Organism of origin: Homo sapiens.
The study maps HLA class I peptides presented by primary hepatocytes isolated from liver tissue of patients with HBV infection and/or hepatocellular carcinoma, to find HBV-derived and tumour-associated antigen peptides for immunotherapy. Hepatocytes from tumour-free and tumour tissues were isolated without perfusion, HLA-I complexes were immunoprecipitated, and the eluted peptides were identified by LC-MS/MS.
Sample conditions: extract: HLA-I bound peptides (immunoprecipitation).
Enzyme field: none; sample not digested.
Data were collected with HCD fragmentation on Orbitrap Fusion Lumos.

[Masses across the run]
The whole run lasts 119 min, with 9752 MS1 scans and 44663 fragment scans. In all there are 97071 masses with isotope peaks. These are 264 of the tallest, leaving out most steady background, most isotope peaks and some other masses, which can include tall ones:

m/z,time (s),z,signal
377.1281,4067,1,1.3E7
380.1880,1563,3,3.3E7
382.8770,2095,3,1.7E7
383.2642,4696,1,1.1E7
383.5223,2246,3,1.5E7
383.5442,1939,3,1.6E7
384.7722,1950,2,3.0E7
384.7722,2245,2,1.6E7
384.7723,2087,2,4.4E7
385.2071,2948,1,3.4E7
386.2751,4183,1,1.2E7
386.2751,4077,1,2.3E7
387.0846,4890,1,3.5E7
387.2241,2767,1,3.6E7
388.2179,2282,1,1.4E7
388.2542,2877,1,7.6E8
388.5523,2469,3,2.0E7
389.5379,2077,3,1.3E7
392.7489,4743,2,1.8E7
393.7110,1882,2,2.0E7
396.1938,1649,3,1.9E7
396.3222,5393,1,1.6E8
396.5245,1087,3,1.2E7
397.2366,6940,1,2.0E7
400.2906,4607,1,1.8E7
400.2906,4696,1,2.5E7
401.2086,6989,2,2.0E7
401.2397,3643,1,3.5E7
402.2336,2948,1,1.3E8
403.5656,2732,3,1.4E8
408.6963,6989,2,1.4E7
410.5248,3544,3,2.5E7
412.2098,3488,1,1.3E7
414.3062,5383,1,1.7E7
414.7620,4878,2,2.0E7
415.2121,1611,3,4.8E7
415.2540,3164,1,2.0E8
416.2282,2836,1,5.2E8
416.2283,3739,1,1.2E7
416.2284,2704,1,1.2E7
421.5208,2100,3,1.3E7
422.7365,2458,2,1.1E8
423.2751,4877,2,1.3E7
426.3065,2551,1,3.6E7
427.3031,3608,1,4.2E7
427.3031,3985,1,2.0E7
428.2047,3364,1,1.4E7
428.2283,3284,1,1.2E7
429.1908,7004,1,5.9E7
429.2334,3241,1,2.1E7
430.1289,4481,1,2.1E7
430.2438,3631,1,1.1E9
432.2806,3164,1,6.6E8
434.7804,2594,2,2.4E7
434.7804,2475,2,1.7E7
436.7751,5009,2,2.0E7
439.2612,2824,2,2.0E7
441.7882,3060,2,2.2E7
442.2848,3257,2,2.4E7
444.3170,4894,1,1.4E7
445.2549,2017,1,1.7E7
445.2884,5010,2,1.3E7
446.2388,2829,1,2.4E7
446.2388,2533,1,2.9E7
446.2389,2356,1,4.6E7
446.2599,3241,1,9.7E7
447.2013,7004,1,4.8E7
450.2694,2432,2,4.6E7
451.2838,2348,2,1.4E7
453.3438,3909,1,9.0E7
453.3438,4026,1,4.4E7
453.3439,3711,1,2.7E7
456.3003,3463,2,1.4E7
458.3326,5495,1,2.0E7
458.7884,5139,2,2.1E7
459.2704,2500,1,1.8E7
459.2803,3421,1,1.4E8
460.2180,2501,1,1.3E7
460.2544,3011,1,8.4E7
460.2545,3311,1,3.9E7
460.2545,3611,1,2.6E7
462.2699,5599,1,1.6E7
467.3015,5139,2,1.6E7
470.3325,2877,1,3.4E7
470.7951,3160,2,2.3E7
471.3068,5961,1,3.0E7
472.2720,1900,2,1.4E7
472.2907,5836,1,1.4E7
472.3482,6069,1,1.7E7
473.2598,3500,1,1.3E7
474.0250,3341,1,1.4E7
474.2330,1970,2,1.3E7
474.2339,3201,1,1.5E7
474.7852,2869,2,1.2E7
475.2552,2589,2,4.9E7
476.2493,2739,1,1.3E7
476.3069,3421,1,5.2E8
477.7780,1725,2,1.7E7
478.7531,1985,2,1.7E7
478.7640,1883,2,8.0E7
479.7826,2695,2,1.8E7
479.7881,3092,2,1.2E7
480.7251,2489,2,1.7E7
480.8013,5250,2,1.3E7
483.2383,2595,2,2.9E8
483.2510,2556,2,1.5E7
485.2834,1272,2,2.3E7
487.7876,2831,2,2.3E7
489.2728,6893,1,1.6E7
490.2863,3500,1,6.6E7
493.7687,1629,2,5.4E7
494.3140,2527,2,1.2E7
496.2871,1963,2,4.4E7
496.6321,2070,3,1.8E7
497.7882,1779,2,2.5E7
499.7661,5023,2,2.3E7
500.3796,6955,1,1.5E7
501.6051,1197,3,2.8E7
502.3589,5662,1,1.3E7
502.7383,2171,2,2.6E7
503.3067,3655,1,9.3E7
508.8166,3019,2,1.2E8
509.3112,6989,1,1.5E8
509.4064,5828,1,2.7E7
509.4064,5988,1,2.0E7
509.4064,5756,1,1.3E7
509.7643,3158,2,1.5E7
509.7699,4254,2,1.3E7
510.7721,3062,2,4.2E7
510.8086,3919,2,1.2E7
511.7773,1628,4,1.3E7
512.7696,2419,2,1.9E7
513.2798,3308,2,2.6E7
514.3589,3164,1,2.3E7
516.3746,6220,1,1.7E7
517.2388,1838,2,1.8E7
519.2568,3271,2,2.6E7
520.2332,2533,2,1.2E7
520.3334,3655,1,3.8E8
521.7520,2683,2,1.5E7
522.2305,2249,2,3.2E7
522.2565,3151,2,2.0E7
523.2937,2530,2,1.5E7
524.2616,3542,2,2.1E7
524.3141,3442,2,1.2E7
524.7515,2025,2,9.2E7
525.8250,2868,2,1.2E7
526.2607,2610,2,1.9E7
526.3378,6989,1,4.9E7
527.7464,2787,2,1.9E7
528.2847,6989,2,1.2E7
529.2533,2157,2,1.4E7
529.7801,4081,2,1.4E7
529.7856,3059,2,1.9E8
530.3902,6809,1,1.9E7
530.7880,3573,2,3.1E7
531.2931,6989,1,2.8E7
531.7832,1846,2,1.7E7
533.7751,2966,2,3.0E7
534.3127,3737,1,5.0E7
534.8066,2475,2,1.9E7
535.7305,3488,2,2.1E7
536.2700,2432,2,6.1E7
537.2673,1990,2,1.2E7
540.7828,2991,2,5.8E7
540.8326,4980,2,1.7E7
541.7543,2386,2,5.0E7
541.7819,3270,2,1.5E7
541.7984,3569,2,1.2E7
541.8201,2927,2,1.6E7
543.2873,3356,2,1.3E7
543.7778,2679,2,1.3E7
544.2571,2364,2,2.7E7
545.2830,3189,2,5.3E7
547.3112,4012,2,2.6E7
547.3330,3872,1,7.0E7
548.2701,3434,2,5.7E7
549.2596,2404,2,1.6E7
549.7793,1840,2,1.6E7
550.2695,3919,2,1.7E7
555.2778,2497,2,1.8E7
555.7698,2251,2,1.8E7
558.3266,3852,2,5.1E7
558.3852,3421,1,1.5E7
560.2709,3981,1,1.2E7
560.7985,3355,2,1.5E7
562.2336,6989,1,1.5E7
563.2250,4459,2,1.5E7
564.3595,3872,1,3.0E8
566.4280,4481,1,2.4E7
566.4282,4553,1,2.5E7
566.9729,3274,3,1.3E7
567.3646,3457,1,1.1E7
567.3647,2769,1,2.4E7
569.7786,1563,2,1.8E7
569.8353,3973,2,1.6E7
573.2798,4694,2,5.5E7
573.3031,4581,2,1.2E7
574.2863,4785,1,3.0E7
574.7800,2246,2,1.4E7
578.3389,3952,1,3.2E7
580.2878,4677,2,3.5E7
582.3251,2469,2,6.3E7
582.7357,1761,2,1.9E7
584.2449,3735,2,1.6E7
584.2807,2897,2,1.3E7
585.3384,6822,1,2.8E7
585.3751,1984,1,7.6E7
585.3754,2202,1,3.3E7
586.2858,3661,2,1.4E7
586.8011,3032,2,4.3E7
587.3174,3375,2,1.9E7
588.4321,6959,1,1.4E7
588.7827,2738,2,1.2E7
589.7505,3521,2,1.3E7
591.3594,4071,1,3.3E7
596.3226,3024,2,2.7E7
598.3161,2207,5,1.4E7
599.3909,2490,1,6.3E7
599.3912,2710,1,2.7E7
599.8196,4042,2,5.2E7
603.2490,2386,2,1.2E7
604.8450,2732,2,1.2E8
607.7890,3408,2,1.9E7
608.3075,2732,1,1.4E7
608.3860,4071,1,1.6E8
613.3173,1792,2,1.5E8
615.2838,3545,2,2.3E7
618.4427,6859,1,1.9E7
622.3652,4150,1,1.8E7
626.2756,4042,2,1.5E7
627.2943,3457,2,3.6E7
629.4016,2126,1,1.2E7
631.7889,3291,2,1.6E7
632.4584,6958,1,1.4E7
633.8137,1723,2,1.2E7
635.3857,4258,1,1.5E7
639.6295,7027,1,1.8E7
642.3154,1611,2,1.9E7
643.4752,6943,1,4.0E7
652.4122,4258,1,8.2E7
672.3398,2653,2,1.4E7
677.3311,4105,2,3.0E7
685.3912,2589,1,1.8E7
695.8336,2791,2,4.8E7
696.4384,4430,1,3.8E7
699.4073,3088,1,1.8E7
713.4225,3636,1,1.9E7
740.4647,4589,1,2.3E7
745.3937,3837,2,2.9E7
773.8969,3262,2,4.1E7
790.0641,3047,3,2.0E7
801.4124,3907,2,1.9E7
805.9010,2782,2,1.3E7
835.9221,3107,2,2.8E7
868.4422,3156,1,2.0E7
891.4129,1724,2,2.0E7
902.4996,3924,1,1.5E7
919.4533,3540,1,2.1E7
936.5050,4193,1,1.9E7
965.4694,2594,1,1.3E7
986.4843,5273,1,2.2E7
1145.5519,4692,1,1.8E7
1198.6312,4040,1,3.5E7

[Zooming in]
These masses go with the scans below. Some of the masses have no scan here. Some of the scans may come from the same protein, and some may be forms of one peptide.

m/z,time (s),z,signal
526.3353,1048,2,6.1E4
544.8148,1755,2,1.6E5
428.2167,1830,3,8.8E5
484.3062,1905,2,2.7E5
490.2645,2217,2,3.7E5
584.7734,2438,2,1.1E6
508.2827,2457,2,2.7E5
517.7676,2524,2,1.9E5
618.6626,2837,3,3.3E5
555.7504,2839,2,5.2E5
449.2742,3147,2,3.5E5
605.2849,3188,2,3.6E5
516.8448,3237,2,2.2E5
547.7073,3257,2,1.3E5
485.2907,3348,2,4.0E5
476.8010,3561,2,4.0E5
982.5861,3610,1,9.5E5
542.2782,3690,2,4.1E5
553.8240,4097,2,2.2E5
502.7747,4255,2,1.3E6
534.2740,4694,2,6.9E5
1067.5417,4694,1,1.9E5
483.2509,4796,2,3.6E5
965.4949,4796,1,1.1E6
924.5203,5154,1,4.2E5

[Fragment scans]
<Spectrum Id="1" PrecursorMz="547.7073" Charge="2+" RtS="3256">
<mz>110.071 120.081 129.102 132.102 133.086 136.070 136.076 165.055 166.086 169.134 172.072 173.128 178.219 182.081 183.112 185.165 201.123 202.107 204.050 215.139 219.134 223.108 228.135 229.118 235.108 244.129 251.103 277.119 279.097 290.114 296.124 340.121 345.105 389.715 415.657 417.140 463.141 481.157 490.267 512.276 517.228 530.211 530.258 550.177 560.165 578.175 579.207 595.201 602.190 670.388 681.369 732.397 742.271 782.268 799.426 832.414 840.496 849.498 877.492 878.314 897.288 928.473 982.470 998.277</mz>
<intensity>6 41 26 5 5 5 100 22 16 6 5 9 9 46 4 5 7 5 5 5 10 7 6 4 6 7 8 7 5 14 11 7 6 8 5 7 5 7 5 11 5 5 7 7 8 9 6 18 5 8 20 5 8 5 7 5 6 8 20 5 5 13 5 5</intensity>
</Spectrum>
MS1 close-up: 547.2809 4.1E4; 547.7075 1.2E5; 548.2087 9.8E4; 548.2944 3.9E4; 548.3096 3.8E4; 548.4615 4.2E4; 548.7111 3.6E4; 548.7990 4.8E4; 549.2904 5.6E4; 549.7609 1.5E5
First choice: YSDDNFGNY
Certainty: confident, 99%
Protein: Zinc finger CCCH domain-containing protein 6 (ZC3H6, P61129)
Peaks accounted for:
  120.081 immonium F
  136.076 immonium Y
  172.072 internal GN
  182.081 y1
  223.108 a2
  251.103 b2
  279.097 y2-NH3
  296.124 y2
  345.105 internal DDN
  481.157 b4
  578.175 b5-NH3
  595.201 b5
  742.271 b6
  782.268 b7-NH3

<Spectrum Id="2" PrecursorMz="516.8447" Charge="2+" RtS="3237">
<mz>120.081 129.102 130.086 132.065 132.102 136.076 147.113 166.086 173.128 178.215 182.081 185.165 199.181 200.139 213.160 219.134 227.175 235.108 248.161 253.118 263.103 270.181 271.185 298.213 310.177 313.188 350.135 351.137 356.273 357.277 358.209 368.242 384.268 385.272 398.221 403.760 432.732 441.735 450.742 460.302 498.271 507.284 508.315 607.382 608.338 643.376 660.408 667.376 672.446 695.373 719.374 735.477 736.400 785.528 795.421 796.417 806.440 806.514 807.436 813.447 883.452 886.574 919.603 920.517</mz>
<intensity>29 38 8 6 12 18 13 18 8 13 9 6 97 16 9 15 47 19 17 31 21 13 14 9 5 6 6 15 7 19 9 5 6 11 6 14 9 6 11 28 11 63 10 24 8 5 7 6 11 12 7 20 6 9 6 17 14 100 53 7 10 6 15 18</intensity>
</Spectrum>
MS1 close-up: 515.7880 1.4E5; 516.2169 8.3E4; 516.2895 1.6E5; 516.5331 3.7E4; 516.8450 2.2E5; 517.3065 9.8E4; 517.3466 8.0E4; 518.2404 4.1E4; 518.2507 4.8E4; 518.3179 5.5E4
First choice: LLAKVFITK
Certainty: confident, 99%
Protein: Non-homologous end-joining factor 1 (NHEJ1, Q9H9Q4)
Peaks accounted for:
  120.081 immonium F
  129.102 y1-H2O
  130.086 y1-NH3
  147.113 y1
  199.181 a2
  200.139 internal AK
  227.175 b2
  248.161 y2
  298.213 b3
  368.242 y6++
  403.760 y7++
  460.302 y8++
  508.315 y4
  607.382 y5
  672.446 b6
  735.477 y6
  785.528 b7
  806.514 y7
  886.574 b8
  919.603 y8
Likely also present: ILAQLNAKY (2+), giving y1 182.081, y2 310.177, y5 608.338, y6 736.400, y7 807.436, y8 920.517

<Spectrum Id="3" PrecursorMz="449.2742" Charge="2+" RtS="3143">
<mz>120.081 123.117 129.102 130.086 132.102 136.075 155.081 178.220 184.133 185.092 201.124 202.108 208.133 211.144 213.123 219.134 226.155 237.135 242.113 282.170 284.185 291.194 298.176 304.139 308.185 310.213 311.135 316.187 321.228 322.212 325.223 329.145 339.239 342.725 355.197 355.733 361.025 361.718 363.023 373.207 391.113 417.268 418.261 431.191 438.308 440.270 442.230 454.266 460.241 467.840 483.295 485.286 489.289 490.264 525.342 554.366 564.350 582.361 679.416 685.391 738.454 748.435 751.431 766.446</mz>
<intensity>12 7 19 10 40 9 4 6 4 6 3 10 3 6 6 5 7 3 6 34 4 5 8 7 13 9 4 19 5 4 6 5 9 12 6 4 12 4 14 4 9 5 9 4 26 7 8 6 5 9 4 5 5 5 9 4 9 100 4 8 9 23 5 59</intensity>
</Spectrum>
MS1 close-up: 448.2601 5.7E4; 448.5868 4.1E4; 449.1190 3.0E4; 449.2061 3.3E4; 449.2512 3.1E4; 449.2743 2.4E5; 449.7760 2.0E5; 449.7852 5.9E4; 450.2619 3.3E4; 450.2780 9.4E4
First choice: KPLVSGPSL
Certainty: confident, 99%
Protein: SH3 and multiple ankyrin repeat domains protein 3 (SHANK3, Q9BYB0)
Peaks accounted for:
  132.102 y1
  155.081 internal GP
  185.092 internal PS
  201.124 y2-H2O
  211.144 b4-NH3++
  219.134 y2
  226.155 b2
  242.113 internal SGP
  298.176 y3-H2O
  310.213 internal PLV
  316.187 y3
  321.228 b3-H2O
  322.212 b3-NH3
  329.145 internal SGPS
  339.239 b3
  355.197 y4-H2O
  373.207 y4
  438.308 b4
  440.270 p-H2O++
  442.230 y5-H2O
  454.266 internal PLVSG
  460.241 y5
  525.342 b5
  554.366 a6
  564.350 b6-H2O
  582.361 b6
  679.416 b7
  738.454 a8
  748.435 b8-H2O
  751.431 y8-H2O
  766.446 b8

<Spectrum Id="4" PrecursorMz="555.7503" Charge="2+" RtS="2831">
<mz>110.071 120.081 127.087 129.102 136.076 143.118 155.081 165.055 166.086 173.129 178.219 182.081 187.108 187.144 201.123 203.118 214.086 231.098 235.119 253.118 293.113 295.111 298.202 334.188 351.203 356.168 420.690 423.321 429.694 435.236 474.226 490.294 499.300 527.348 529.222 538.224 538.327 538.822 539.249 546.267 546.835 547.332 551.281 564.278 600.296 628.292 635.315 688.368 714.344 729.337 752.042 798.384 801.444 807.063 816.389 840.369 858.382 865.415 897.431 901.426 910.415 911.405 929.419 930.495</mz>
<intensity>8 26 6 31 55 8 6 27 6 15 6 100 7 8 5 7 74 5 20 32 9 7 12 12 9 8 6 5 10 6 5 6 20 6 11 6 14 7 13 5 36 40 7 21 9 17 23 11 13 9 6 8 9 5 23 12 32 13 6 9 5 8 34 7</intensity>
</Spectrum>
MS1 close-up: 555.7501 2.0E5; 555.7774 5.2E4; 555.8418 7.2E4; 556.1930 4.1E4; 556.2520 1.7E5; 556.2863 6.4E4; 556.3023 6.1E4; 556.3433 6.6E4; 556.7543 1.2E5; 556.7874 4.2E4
First choice: FM[+15.9949]PHVTEAY
Certainty: confident, 99%
Protein: Ubiquitin-like modifier-activating enzyme 7 (UBA7, P41226)
Peaks accounted for:
  110.071 immonium H
  120.081 immonium F
  136.076 immonium Y
  173.129 internal VT-CO
  182.081 y1
  201.123 internal VT
  231.098 internal TE
  235.119 internal PH
  253.118 y2
  295.111 b2
  334.188 internal PHV
  356.168 b6-H2O++
  420.690 b7-H2O++
  429.694 b7++
  435.236 internal PHVT
  529.222 b4
  564.278 internal PHVTE
  600.296 a5
  628.292 b5
  635.315 internal PHVTEA
  729.337 b6
  798.384 y7-H2O
  816.389 y7
  840.369 b7-H2O
  858.382 b7
  865.415 b8-CH4SO
  901.426 a8
  911.405 b8-H2O
  929.419 b8

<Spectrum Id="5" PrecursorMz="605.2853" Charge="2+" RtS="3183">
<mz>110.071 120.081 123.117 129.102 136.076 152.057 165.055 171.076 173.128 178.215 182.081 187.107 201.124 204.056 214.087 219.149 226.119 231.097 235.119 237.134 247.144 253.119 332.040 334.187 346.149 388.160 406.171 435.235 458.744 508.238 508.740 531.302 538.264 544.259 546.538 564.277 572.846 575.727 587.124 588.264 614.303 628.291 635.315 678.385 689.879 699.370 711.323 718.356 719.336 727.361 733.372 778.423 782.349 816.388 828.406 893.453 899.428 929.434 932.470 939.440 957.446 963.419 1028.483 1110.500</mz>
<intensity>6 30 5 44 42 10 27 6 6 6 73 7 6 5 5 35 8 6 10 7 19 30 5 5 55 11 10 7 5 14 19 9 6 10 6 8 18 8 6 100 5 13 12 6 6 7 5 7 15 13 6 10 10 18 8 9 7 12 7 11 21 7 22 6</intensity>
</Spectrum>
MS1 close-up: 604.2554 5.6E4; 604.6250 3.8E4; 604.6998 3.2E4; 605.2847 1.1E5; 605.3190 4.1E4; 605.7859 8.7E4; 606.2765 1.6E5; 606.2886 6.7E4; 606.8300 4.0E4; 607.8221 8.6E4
Compared with scan 4, this peptide measures about 99.07 Da heavier. Recurring here: scan 4's y1, y2 and y7. Shifted by that mass: scan 4's b4 to 628.291 (b5 here), b5 to 727.361 (b6 here), b6 to 828.406 (b7 here), b7 to 957.446 (b8 here), b8 to 1028.483 (b9 here).
First choice: VFM[+15.9949]PHVTEAY
Certainty: confident, 99%
Protein: Ubiquitin-like modifier-activating enzyme 7 (UBA7, P41226)
Peaks accounted for:
  110.071 immonium H
  120.081 immonium F
  136.076 immonium Y
  173.128 internal VT-CO
  182.081 y1
  201.124 internal VT
  219.149 a2
  231.097 internal TE
  235.119 internal PH
  237.134 internal HV
  247.144 b2
  253.119 y2
  334.187 internal PHV
  435.235 internal PHVT
  564.277 internal PHVTE
  628.291 b5
  635.315 internal PHVTEA
  699.370 a6
  719.336 y6
  727.361 b6
  816.388 y7
  828.406 b7
  893.453 b8-CH4SO
  899.428 y8-CH4SO
  939.440 b8-H2O
  957.446 b8
  963.419 y8
  1028.483 b9
  1110.500 y9

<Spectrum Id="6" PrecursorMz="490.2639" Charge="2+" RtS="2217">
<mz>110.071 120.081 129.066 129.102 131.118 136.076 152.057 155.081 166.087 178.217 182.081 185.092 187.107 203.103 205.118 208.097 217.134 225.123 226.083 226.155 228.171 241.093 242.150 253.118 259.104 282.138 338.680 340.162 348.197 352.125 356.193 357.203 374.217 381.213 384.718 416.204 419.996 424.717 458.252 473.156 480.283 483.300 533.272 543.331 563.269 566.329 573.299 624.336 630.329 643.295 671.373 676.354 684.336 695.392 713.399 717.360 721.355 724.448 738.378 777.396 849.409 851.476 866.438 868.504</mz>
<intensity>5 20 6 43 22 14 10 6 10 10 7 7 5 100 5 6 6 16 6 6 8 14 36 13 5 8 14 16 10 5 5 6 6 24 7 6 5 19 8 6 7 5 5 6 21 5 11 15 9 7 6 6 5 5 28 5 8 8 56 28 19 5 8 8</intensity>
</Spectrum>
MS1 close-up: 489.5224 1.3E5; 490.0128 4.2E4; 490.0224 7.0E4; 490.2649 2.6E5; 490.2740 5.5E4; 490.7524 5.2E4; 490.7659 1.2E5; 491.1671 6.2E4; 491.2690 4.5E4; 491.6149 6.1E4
First choice: IQNGSVKSF
Certainty: confident, 99%
Protein: Myotubularin-related protein 10 (MTMR10, Q9NXD2)
Peaks accounted for:
  120.081 immonium F
  166.087 y1
  225.123 b2-NH3
  241.093 internal NGS-H2O
  242.150 b2
  253.118 y2
  259.104 internal NGS
  356.193 b3
  381.213 y3
  424.717 y8-H2O++
  480.283 y4
  624.336 y6
  721.355 y7-NH3
  738.378 y7
  849.409 y8-NH3
  866.438 y8

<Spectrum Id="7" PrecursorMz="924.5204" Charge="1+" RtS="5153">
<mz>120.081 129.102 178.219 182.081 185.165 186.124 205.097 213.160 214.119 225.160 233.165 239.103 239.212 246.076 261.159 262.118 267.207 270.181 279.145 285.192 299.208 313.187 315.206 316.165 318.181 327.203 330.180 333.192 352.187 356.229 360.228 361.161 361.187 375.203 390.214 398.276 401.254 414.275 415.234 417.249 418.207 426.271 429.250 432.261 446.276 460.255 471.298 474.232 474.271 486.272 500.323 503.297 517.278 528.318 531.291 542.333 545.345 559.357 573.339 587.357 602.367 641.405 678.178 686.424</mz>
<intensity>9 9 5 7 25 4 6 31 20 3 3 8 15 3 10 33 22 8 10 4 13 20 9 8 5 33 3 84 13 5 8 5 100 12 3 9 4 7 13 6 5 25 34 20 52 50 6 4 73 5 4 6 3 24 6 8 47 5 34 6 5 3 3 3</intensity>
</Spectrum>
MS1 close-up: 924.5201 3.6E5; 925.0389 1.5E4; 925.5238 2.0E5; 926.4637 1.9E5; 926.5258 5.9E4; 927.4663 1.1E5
First choice: VIFGGVIGY
Certainty: probable, 95%
Protein: Dolichyl-diphosphooligosaccharide--protein glycosyltransferase subunit STT3B (STT3B, Q8TCJ2)
Peaks accounted for:
  120.081 immonium F
  182.081 y1
  185.165 a2
  213.160 b2
  214.119 internal GGV
  239.103 y2
  262.118 internal FGG
  270.181 internal GVI
  318.181 internal IFG
  327.203 internal GGVI
  352.187 y3
  360.228 b3
  361.187 internal FGGV
  375.203 internal IFGG
  417.249 b4
  446.276 a5
  474.271 b5
  545.345 a6
  573.339 b6
  686.424 b7

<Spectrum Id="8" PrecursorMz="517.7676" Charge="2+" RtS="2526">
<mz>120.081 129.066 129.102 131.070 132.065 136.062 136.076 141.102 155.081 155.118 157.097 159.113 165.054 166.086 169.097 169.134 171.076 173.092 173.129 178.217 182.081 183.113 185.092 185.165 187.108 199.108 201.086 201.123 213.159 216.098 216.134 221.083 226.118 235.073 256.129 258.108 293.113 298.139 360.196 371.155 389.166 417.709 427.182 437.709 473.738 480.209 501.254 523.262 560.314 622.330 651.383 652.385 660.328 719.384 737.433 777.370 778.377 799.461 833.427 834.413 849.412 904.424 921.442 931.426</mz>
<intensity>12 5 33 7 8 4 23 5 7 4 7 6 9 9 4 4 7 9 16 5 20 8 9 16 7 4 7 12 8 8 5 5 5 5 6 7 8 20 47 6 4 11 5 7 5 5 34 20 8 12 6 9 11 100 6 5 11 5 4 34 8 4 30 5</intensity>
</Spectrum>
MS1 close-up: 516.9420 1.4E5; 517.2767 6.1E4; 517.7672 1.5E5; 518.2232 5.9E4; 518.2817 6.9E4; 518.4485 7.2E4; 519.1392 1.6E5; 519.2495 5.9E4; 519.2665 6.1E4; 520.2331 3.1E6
First choice: LSDPVNRAY
Certainty: confident, 99%
Protein: Protein phosphatase 1F (PPM1F, P49593)
Peaks accounted for:
  136.076 immonium Y
  173.129 a2
  182.081 y1
  183.113 b2-H2O
  201.123 b2
  298.139 b3-H2O
  360.196 y6++
  417.709 y7++
  523.262 y4
  622.330 y5
  719.384 y6
  834.413 y7
  904.424 y8-NH3
  921.442 y8

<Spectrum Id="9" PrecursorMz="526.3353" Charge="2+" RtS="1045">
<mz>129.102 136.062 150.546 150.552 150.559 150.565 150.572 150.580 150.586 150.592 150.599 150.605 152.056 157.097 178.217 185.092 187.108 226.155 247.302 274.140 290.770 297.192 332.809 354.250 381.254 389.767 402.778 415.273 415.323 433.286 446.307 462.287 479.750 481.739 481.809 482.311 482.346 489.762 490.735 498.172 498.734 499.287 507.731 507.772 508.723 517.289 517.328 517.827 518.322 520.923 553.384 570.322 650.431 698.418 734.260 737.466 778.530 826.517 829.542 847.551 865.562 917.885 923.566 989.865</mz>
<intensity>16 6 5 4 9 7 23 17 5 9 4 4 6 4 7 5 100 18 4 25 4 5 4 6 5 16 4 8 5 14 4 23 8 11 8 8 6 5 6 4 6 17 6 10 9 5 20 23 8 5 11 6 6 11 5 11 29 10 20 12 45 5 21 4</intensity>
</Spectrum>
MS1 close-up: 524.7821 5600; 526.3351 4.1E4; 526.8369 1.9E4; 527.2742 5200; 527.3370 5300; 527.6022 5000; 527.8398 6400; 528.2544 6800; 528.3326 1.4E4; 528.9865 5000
First choice: KPKKAPKSPA
Certainty: confident, 99%
Protein: Histone H1.4 (H1-4, P10412)
Peaks accounted for:
  157.097 internal SP-CO
  185.092 internal SP
  187.108 y2
  226.155 b2
  274.140 y3
  297.192 internal KAP
  354.250 b3
  381.254 b7-NH3++
  389.767 b7++
  433.286 b8++
  462.287 y9++
  481.809 b9++
  482.311 b9++ 13C
  482.346 b4
  499.287 y5
  517.328 p-H2O++
  517.827 p-H2O++ 13C
  553.384 b5
  570.322 y6
  650.431 b6
  698.418 y7
  778.530 b7
  826.517 y8
  847.551 b8-H2O
  865.562 b8
  923.566 y9

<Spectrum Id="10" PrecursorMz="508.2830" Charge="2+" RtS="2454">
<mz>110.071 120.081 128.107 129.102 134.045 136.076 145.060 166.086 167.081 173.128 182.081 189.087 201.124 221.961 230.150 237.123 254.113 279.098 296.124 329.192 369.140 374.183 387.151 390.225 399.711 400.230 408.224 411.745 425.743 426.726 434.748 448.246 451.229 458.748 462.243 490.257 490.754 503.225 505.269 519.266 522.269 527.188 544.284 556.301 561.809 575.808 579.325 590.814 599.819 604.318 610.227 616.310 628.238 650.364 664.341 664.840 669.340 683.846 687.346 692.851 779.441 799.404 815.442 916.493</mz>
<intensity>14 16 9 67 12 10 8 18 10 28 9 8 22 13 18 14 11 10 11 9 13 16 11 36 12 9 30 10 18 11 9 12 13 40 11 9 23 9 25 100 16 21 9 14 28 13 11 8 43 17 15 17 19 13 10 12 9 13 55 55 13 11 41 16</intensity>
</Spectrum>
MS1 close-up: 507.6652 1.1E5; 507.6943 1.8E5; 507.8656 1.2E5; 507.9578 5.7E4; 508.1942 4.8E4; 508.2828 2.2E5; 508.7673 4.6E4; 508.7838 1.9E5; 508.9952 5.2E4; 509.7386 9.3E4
First choice: VTKALEHAF
Certainty: confident, 99%
Protein: Cytoplasmic dynein 1 heavy chain 1 (DYNC1H1, Q14204)
Peaks accounted for:
  110.071 immonium H
  120.081 immonium F
  166.086 y1
  173.128 a2
  201.124 b2
  237.123 y2
  374.183 y3
  390.225 b7++
  399.711 y7-NH3++
  408.224 y7++
  425.743 b8++
  451.229 internal ALEH
  458.748 y8++
  503.225 y4
  616.310 y5
  669.340 y6-H2O
  687.346 y6
  779.441 b7
  815.442 y7
  916.493 y8

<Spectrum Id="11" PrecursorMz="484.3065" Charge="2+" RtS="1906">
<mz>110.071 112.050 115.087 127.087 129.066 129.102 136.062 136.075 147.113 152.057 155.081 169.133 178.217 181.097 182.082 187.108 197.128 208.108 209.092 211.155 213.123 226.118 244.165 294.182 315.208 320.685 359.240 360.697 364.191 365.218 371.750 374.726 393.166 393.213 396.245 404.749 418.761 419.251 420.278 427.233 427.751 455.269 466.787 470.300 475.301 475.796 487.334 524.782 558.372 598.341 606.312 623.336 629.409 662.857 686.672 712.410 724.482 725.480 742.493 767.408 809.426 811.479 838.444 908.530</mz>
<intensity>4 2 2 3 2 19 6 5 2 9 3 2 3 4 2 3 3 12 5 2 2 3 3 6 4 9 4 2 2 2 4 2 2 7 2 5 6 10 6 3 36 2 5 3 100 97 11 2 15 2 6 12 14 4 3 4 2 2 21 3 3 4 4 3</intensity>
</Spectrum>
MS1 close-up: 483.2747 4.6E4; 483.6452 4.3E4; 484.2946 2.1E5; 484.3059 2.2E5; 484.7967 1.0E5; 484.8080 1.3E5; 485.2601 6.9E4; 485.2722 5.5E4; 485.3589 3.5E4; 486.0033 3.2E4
First choice: QPLAAKRAL
Certainty: confident, 99%
Protein: Transmembrane protein with metallophosphoesterase domain (TMPPE, Q6ZT21)
Peaks accounted for:
  208.108 b2-H2O
  209.092 b2-NH3
  226.118 b2
  315.208 y6++
  359.240 y3
  371.750 y7++
  374.726 b7-NH3++
  393.213 b4-NH3
  418.761 b8++
  420.278 y8++
  475.301 p-H2O++
  475.796 p-NH3++
  487.334 y4
  558.372 y5
  629.409 y6
  742.493 y7

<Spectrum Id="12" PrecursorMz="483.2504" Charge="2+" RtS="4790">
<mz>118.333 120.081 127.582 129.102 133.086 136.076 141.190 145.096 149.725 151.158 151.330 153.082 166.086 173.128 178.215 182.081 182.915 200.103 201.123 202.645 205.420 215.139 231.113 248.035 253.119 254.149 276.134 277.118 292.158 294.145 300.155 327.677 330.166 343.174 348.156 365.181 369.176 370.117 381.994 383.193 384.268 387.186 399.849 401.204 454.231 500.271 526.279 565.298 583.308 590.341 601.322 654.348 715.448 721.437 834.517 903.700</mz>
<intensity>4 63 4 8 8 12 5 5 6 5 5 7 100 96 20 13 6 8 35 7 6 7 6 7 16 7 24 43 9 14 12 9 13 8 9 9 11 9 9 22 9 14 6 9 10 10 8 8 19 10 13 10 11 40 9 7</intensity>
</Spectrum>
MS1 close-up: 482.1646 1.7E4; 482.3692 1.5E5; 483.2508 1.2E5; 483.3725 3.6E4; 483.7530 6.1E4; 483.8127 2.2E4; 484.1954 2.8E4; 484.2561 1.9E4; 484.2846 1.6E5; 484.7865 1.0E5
First choice: SLADLTAQF
Certainty: confident, 99%
Protein: Protein THEMIS2 (THEMIS2, Q5TEJ8)
Peaks accounted for:
  120.081 immonium F
  166.086 y1
  173.128 a2
  200.103 internal AQ
  201.123 b2
  215.139 internal LT
  254.149 b3-H2O
  276.134 y2-H2O
  277.118 y2-NH3
  294.145 y2
  300.155 internal LAD
  330.166 internal DLT
  348.156 y3-NH3
  365.181 y3
  369.176 b4-H2O
  387.186 b4
  401.204 internal ADLT
  500.271 b5
  583.308 b6-H2O
  601.322 b6
  654.348 b7-H2O

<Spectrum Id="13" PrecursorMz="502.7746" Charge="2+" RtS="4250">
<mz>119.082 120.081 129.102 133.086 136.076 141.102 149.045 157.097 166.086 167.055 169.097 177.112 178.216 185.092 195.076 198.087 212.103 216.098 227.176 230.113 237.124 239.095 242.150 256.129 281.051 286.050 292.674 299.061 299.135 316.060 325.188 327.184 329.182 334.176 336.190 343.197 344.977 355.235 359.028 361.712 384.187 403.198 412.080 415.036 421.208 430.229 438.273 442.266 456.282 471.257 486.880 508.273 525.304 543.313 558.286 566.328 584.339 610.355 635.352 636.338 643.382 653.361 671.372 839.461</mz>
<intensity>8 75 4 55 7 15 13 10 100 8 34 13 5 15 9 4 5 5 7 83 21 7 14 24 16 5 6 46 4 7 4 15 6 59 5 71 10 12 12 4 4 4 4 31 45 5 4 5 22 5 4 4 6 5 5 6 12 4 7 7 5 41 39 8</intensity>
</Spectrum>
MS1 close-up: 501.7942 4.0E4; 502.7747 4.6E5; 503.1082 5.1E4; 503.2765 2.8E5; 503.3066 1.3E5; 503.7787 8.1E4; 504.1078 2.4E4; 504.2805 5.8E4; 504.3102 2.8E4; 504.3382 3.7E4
First choice: TQILQSPAF
Certainty: confident, 99%
Protein: Gamma-adducin (ADD3, Q9UEY8)
Peaks accounted for:
  120.081 immonium F
  141.102 internal PA-CO
  157.097 internal SP-CO
  166.086 y1
  169.097 internal PA
  185.092 internal SP
  198.087 internal QS-H2O
  212.103 b2-H2O
  216.098 internal QS
  227.176 internal IL
  230.113 b2
  237.124 y2
  242.150 internal QI
  256.129 internal SPA
  325.188 b3-H2O
  329.182 internal LQS
  334.176 y3
  343.197 b3
  355.235 internal QIL
  384.187 internal QSPA
  403.198 y4-H2O
  421.208 y4
  438.273 b4-H2O
  442.266 internal ILQS
  456.282 b4
  566.328 b5-H2O
  584.339 b5
  643.382 a6
  653.361 b6-H2O
  671.372 b6
  839.461 b8

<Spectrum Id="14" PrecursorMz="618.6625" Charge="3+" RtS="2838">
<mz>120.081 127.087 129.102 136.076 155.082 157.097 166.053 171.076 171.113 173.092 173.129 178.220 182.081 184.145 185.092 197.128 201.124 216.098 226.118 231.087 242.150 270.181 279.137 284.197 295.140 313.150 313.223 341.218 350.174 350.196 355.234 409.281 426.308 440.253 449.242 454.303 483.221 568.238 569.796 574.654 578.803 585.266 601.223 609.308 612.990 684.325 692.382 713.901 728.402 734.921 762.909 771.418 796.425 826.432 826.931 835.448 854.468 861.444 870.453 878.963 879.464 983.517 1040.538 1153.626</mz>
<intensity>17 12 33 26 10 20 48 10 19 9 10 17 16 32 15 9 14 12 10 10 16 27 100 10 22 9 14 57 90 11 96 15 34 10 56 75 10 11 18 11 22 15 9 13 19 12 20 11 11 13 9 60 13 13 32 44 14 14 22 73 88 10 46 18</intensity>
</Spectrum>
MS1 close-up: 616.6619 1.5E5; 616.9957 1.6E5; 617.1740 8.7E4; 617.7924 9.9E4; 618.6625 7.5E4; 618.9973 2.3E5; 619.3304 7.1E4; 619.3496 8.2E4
First choice: unassigned

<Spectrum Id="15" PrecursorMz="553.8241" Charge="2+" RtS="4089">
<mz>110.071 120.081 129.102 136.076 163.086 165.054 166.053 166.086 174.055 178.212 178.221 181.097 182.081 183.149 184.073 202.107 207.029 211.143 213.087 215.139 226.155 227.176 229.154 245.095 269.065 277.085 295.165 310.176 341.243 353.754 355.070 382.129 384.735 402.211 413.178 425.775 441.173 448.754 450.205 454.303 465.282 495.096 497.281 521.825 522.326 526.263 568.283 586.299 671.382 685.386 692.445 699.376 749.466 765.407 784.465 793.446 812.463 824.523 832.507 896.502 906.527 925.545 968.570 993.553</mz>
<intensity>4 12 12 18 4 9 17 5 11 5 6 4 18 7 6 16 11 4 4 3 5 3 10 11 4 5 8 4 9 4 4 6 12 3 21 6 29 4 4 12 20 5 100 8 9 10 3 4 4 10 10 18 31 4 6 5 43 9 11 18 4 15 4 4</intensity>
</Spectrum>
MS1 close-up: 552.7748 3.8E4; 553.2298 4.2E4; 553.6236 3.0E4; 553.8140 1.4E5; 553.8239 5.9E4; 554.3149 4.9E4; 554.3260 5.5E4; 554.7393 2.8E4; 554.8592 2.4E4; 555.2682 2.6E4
First choice: IPM[+15.9949]GPPRLPL
Certainty: confident, 99%
Protein: N-acetylneuraminate lyase (NPL, Q9BXD5)
Peaks accounted for:
  183.149 a2
  211.143 b2
  229.154 y2
  448.754 y8++
  465.282 y9-CH4SO++
  497.281 y9++
  521.825 p-CH4SO++
  522.326 p-CH4SO++ 13C
  692.445 y6
  749.466 y7
  765.407 b7
  832.507 y8-CH4SO
  896.502 y8
  993.553 y9

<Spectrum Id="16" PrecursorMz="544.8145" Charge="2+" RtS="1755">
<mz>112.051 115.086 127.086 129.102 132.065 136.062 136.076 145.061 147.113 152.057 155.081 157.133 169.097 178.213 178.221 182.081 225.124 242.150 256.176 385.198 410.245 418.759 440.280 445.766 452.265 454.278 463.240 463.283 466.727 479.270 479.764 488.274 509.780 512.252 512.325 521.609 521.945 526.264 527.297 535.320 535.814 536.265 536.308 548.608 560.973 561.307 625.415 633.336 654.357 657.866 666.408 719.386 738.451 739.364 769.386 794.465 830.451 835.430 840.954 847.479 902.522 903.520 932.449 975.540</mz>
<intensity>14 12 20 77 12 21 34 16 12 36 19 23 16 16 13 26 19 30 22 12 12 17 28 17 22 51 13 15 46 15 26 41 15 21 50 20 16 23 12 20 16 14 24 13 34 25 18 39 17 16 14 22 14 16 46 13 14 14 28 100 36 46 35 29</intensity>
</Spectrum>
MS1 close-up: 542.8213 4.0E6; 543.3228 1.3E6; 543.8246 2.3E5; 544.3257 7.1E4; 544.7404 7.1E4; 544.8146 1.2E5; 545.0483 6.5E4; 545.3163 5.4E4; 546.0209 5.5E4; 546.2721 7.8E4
First choice: IQKRVPNAY
Certainty: confident, 99%
Protein: Adapter molecule crk (CRK, P46108)
Peaks accounted for:
  136.076 immonium Y
  182.081 y1
  225.124 b2-NH3
  242.150 b2
  410.245 b7-NH3++
  418.759 b7++
  445.766 b8-NH3++
  454.278 b8++
  479.764 y8-NH3++
  488.274 y8++
  535.814 p-H2O++
  625.415 b5
  719.386 y6
  830.451 y7-NH3
  847.479 y7
  975.540 y8

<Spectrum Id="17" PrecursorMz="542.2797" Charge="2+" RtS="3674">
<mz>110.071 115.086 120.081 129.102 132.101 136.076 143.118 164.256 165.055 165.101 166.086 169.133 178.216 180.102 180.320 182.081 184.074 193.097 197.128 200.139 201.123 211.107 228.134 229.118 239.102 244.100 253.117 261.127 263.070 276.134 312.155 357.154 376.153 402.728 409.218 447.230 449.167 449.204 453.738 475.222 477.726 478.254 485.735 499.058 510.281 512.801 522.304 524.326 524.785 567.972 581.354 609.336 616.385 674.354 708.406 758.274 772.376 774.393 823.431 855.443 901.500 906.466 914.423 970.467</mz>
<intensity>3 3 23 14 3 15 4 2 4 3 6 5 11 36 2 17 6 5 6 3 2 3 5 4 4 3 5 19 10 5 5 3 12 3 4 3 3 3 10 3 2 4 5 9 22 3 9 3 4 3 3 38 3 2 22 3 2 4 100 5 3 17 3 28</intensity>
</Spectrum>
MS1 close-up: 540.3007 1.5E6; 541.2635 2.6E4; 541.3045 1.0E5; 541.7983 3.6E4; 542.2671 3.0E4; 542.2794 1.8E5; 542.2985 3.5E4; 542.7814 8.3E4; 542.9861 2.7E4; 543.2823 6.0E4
First choice: IM[+15.9949]DVSLRSF
Certainty: confident, 99%
Protein: Serine-protein kinase ATM (ATM, Q13315)
Peaks accounted for:
  120.081 immonium F
  166.086 y1
  197.128 b2-CH4SO
  201.123 internal SL
  253.117 y2
  261.127 b2
  263.070 internal M[+15.9949]D
  312.155 b3-CH4SO
  376.153 b3
  409.218 y3
  447.230 a4
  449.167 internal M[+15.9949]DVS
  453.738 y8-CH4SO++
  475.222 b4
  485.735 y8++
  510.281 p-CH4SO++
  522.304 y4
  609.336 y5
  708.406 y6
  823.431 y7
  906.466 y8-CH4SO
  970.467 y8

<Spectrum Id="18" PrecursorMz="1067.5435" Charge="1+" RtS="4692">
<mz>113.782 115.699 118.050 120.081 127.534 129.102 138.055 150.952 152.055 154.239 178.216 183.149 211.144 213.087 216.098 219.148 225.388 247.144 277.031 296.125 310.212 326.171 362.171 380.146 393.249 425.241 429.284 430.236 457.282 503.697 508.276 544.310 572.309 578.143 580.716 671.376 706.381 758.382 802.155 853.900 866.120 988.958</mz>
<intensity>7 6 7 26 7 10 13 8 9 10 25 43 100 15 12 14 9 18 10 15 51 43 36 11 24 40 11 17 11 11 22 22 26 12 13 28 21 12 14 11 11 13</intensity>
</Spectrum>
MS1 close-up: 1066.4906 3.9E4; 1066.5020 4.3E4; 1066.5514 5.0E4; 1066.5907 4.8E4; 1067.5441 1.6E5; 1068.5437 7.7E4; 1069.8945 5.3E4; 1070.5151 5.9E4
First choice: FVDPLVTNY
Certainty: confident, 99%
Protein: tRNA dimethylallyltransferase (TRIT1, Q9H3H1)
Peaks accounted for:
  120.081 immonium F
  219.148 a2
  247.144 b2
  296.125 y2
  310.212 internal PLV
  326.171 internal DPL
  362.171 b3
  425.241 internal VDPL
  544.310 a5
  572.309 b5
  671.376 b6
  706.381 y6

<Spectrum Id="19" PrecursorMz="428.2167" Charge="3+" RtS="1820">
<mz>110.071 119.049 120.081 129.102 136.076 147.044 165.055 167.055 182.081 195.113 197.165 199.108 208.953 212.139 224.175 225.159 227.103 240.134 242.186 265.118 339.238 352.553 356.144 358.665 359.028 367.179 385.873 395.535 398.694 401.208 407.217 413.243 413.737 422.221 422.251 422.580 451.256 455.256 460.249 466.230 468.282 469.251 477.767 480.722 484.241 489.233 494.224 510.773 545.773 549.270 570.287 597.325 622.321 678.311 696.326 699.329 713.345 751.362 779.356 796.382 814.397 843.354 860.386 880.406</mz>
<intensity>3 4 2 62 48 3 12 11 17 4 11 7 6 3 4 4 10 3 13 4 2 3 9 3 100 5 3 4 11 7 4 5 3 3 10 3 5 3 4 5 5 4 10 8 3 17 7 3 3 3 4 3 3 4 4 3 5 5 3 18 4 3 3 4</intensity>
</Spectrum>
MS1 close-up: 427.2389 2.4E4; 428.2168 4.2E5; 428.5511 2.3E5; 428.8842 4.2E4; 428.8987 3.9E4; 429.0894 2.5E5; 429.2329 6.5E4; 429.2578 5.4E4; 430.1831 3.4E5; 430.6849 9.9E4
First choice: KLPEEKTQM[+15.9949]Y
Certainty: confident, 99%
Protein: Aldehyde oxidase (AOX1, Q06278)
Peaks accounted for:
  136.076 immonium Y
  182.081 y1
  224.175 b2-H2O
  225.159 b2-NH3
  242.186 b2
  265.118 y2-CH4SO
  339.238 b3
  356.144 internal PEE
  413.737 b7++
  451.256 b4-NH3
  468.282 b4
  469.251 b8-NH3++
  477.767 b8++
  484.241 internal PEEK
  494.224 y4-CH4SO
  597.325 b5
  622.321 y5-CH4SO
  713.345 internal PEEKTQ
  751.362 y6-CH4SO
  880.406 y7-CH4SO

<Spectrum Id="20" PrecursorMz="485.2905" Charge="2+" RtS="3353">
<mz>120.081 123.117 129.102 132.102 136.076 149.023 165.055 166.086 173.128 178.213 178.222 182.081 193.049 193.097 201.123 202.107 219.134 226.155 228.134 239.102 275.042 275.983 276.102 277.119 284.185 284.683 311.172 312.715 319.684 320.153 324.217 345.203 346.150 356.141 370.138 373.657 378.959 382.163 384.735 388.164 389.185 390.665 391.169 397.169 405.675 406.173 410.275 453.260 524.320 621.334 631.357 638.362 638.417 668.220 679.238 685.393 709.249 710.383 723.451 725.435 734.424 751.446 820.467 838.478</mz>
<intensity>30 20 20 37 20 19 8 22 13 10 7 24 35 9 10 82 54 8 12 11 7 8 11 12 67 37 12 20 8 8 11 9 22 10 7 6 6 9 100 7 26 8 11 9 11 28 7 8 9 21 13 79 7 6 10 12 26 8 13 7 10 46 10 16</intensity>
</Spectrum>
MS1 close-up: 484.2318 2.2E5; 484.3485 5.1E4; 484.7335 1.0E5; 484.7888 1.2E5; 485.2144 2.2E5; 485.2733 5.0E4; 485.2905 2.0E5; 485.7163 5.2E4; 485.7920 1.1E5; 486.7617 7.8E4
First choice: KPAINNISL
Certainty: confident, 99%
Protein: Alkaline ceramidase 2 (ACER2, Q5QJU3)
Peaks accounted for:
  132.102 y1
  201.123 y2-H2O
  219.134 y2
  226.155 b2
  311.172 b6-NH3++
  319.684 b6++
  410.275 b4
  524.320 b5
  621.334 b6-NH3
  638.362 b6
  723.451 a7
  734.424 b7-NH3
  751.446 b7
  820.467 b8-H2O
  838.478 b8

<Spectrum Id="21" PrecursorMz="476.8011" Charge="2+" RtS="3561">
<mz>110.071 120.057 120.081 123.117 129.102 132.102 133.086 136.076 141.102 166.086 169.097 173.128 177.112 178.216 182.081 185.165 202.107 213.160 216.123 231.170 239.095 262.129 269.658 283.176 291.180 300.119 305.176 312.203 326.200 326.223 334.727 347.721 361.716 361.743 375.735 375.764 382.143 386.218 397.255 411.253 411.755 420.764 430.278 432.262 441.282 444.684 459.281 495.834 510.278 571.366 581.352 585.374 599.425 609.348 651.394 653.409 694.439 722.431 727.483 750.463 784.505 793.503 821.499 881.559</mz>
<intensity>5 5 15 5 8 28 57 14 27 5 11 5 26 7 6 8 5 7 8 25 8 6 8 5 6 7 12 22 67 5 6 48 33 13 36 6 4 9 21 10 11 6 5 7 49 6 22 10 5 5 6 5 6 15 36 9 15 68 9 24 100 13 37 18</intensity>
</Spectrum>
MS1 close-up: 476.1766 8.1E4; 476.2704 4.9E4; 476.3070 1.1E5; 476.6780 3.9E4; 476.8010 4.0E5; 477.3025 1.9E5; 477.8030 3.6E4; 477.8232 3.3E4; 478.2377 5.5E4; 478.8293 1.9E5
First choice: APGQRVLVL
Certainty: confident, 99%
Protein: Ubiquitin-like modifier-activating enzyme 7 (UBA7, P41226)
Peaks accounted for:
  132.102 y1
  141.102 a2
  169.097 b2
  213.160 y2-H2O
  231.170 y2
  305.176 b6++
  361.716 b7++
  411.253 b8++
  441.282 y8++
  510.278 b5
  581.352 a6
  599.425 y5
  609.348 b6
  651.394 internal PGQRVL
  694.439 a7
  722.431 b7
  727.483 y6
  784.505 y7
  793.503 a8
  821.499 b8
  881.559 y8

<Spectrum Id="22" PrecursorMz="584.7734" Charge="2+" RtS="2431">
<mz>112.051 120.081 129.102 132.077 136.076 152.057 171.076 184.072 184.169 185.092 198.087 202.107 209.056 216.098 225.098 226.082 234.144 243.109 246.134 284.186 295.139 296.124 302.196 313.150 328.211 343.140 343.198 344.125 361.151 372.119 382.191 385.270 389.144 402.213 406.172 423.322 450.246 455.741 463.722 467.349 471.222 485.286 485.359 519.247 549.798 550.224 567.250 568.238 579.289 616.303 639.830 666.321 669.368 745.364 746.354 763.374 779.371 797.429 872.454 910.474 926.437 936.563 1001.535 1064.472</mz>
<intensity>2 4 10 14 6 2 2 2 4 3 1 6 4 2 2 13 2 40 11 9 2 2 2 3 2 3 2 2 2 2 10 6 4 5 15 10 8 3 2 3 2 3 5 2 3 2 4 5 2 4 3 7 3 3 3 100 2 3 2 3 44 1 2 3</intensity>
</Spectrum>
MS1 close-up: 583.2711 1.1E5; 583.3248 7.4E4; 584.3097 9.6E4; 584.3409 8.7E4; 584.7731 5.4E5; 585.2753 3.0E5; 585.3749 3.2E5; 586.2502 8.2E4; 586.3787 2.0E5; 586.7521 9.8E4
First choice: NQYPSEQRF
Certainty: confident, 99%
Protein: ETS translocation variant 5 (ETV5, P41161)
Peaks accounted for:
  120.081 immonium F
  136.076 immonium Y
  185.092 internal PS
  225.098 b2-H2O
  226.082 b2-NH3
  243.109 b2
  382.191 y6++
  389.144 b3-NH3
  406.172 b3
  450.246 y3
  463.722 y7++
  579.289 y4
  666.321 y5
  745.364 y6-H2O
  746.354 y6-NH3
  763.374 y6
  926.437 y7

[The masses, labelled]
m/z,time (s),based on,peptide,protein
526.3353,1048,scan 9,KPKKAPKSPA,H1-4
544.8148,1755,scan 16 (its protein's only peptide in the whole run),IQKRVPNAY,CRK (rests on one peptide)
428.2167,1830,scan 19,KLPEEKTQM[+15.9949]Y,AOX1
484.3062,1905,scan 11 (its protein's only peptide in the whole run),QPLAAKRAL,TMPPE (rests on one peptide)
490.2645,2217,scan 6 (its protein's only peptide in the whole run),IQNGSVKSF,MTMR10 (rests on one peptide)
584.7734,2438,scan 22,NQYPSEQRF,ETV5
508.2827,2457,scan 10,VTKALEHAF,DYNC1H1
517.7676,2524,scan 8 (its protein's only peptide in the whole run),LSDPVNRAY,PPM1F (rests on one peptide)
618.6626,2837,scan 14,unknown,-
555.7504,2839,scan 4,FM[+15.9949]PHVTEAY,UBA7
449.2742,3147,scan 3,KPLVSGPSL,SHANK3
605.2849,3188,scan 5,VFM[+15.9949]PHVTEAY,UBA7
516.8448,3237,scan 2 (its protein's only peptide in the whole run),LLAKVFITK,NHEJ1 (rests on one peptide)
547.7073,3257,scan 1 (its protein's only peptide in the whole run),YSDDNFGNY,ZC3H6 (rests on one peptide)
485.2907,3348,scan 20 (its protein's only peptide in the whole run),KPAINNISL,ACER2 (rests on one peptide)
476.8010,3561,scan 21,APGQRVLVL,UBA7
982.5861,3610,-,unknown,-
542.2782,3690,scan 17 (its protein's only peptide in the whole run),IM[+15.9949]DVSLRSF,ATM (rests on one peptide)
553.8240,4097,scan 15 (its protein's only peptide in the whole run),IPM[+15.9949]GPPRLPL,NPL (rests on one peptide)
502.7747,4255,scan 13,TQILQSPAF,ADD3
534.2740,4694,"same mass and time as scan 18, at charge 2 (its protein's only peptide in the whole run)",FVDPLVTNY,TRIT1 (rests on one peptide)
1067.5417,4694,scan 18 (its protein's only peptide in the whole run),FVDPLVTNY,TRIT1 (rests on one peptide)
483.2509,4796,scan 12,SLADLTAQF,THEMIS2
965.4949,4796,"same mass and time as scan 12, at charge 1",SLADLTAQF,THEMIS2
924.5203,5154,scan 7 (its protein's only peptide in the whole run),VIFGGVIGY,STT3B (rests on one peptide)

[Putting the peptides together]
- Scans 4, 5 and 21: 3 peptides of Ubiquitin-like modifier-activating enzyme 7 (UBA7, P41226). These scans cover residues 573-582 and 984-992 of its 1012 residues.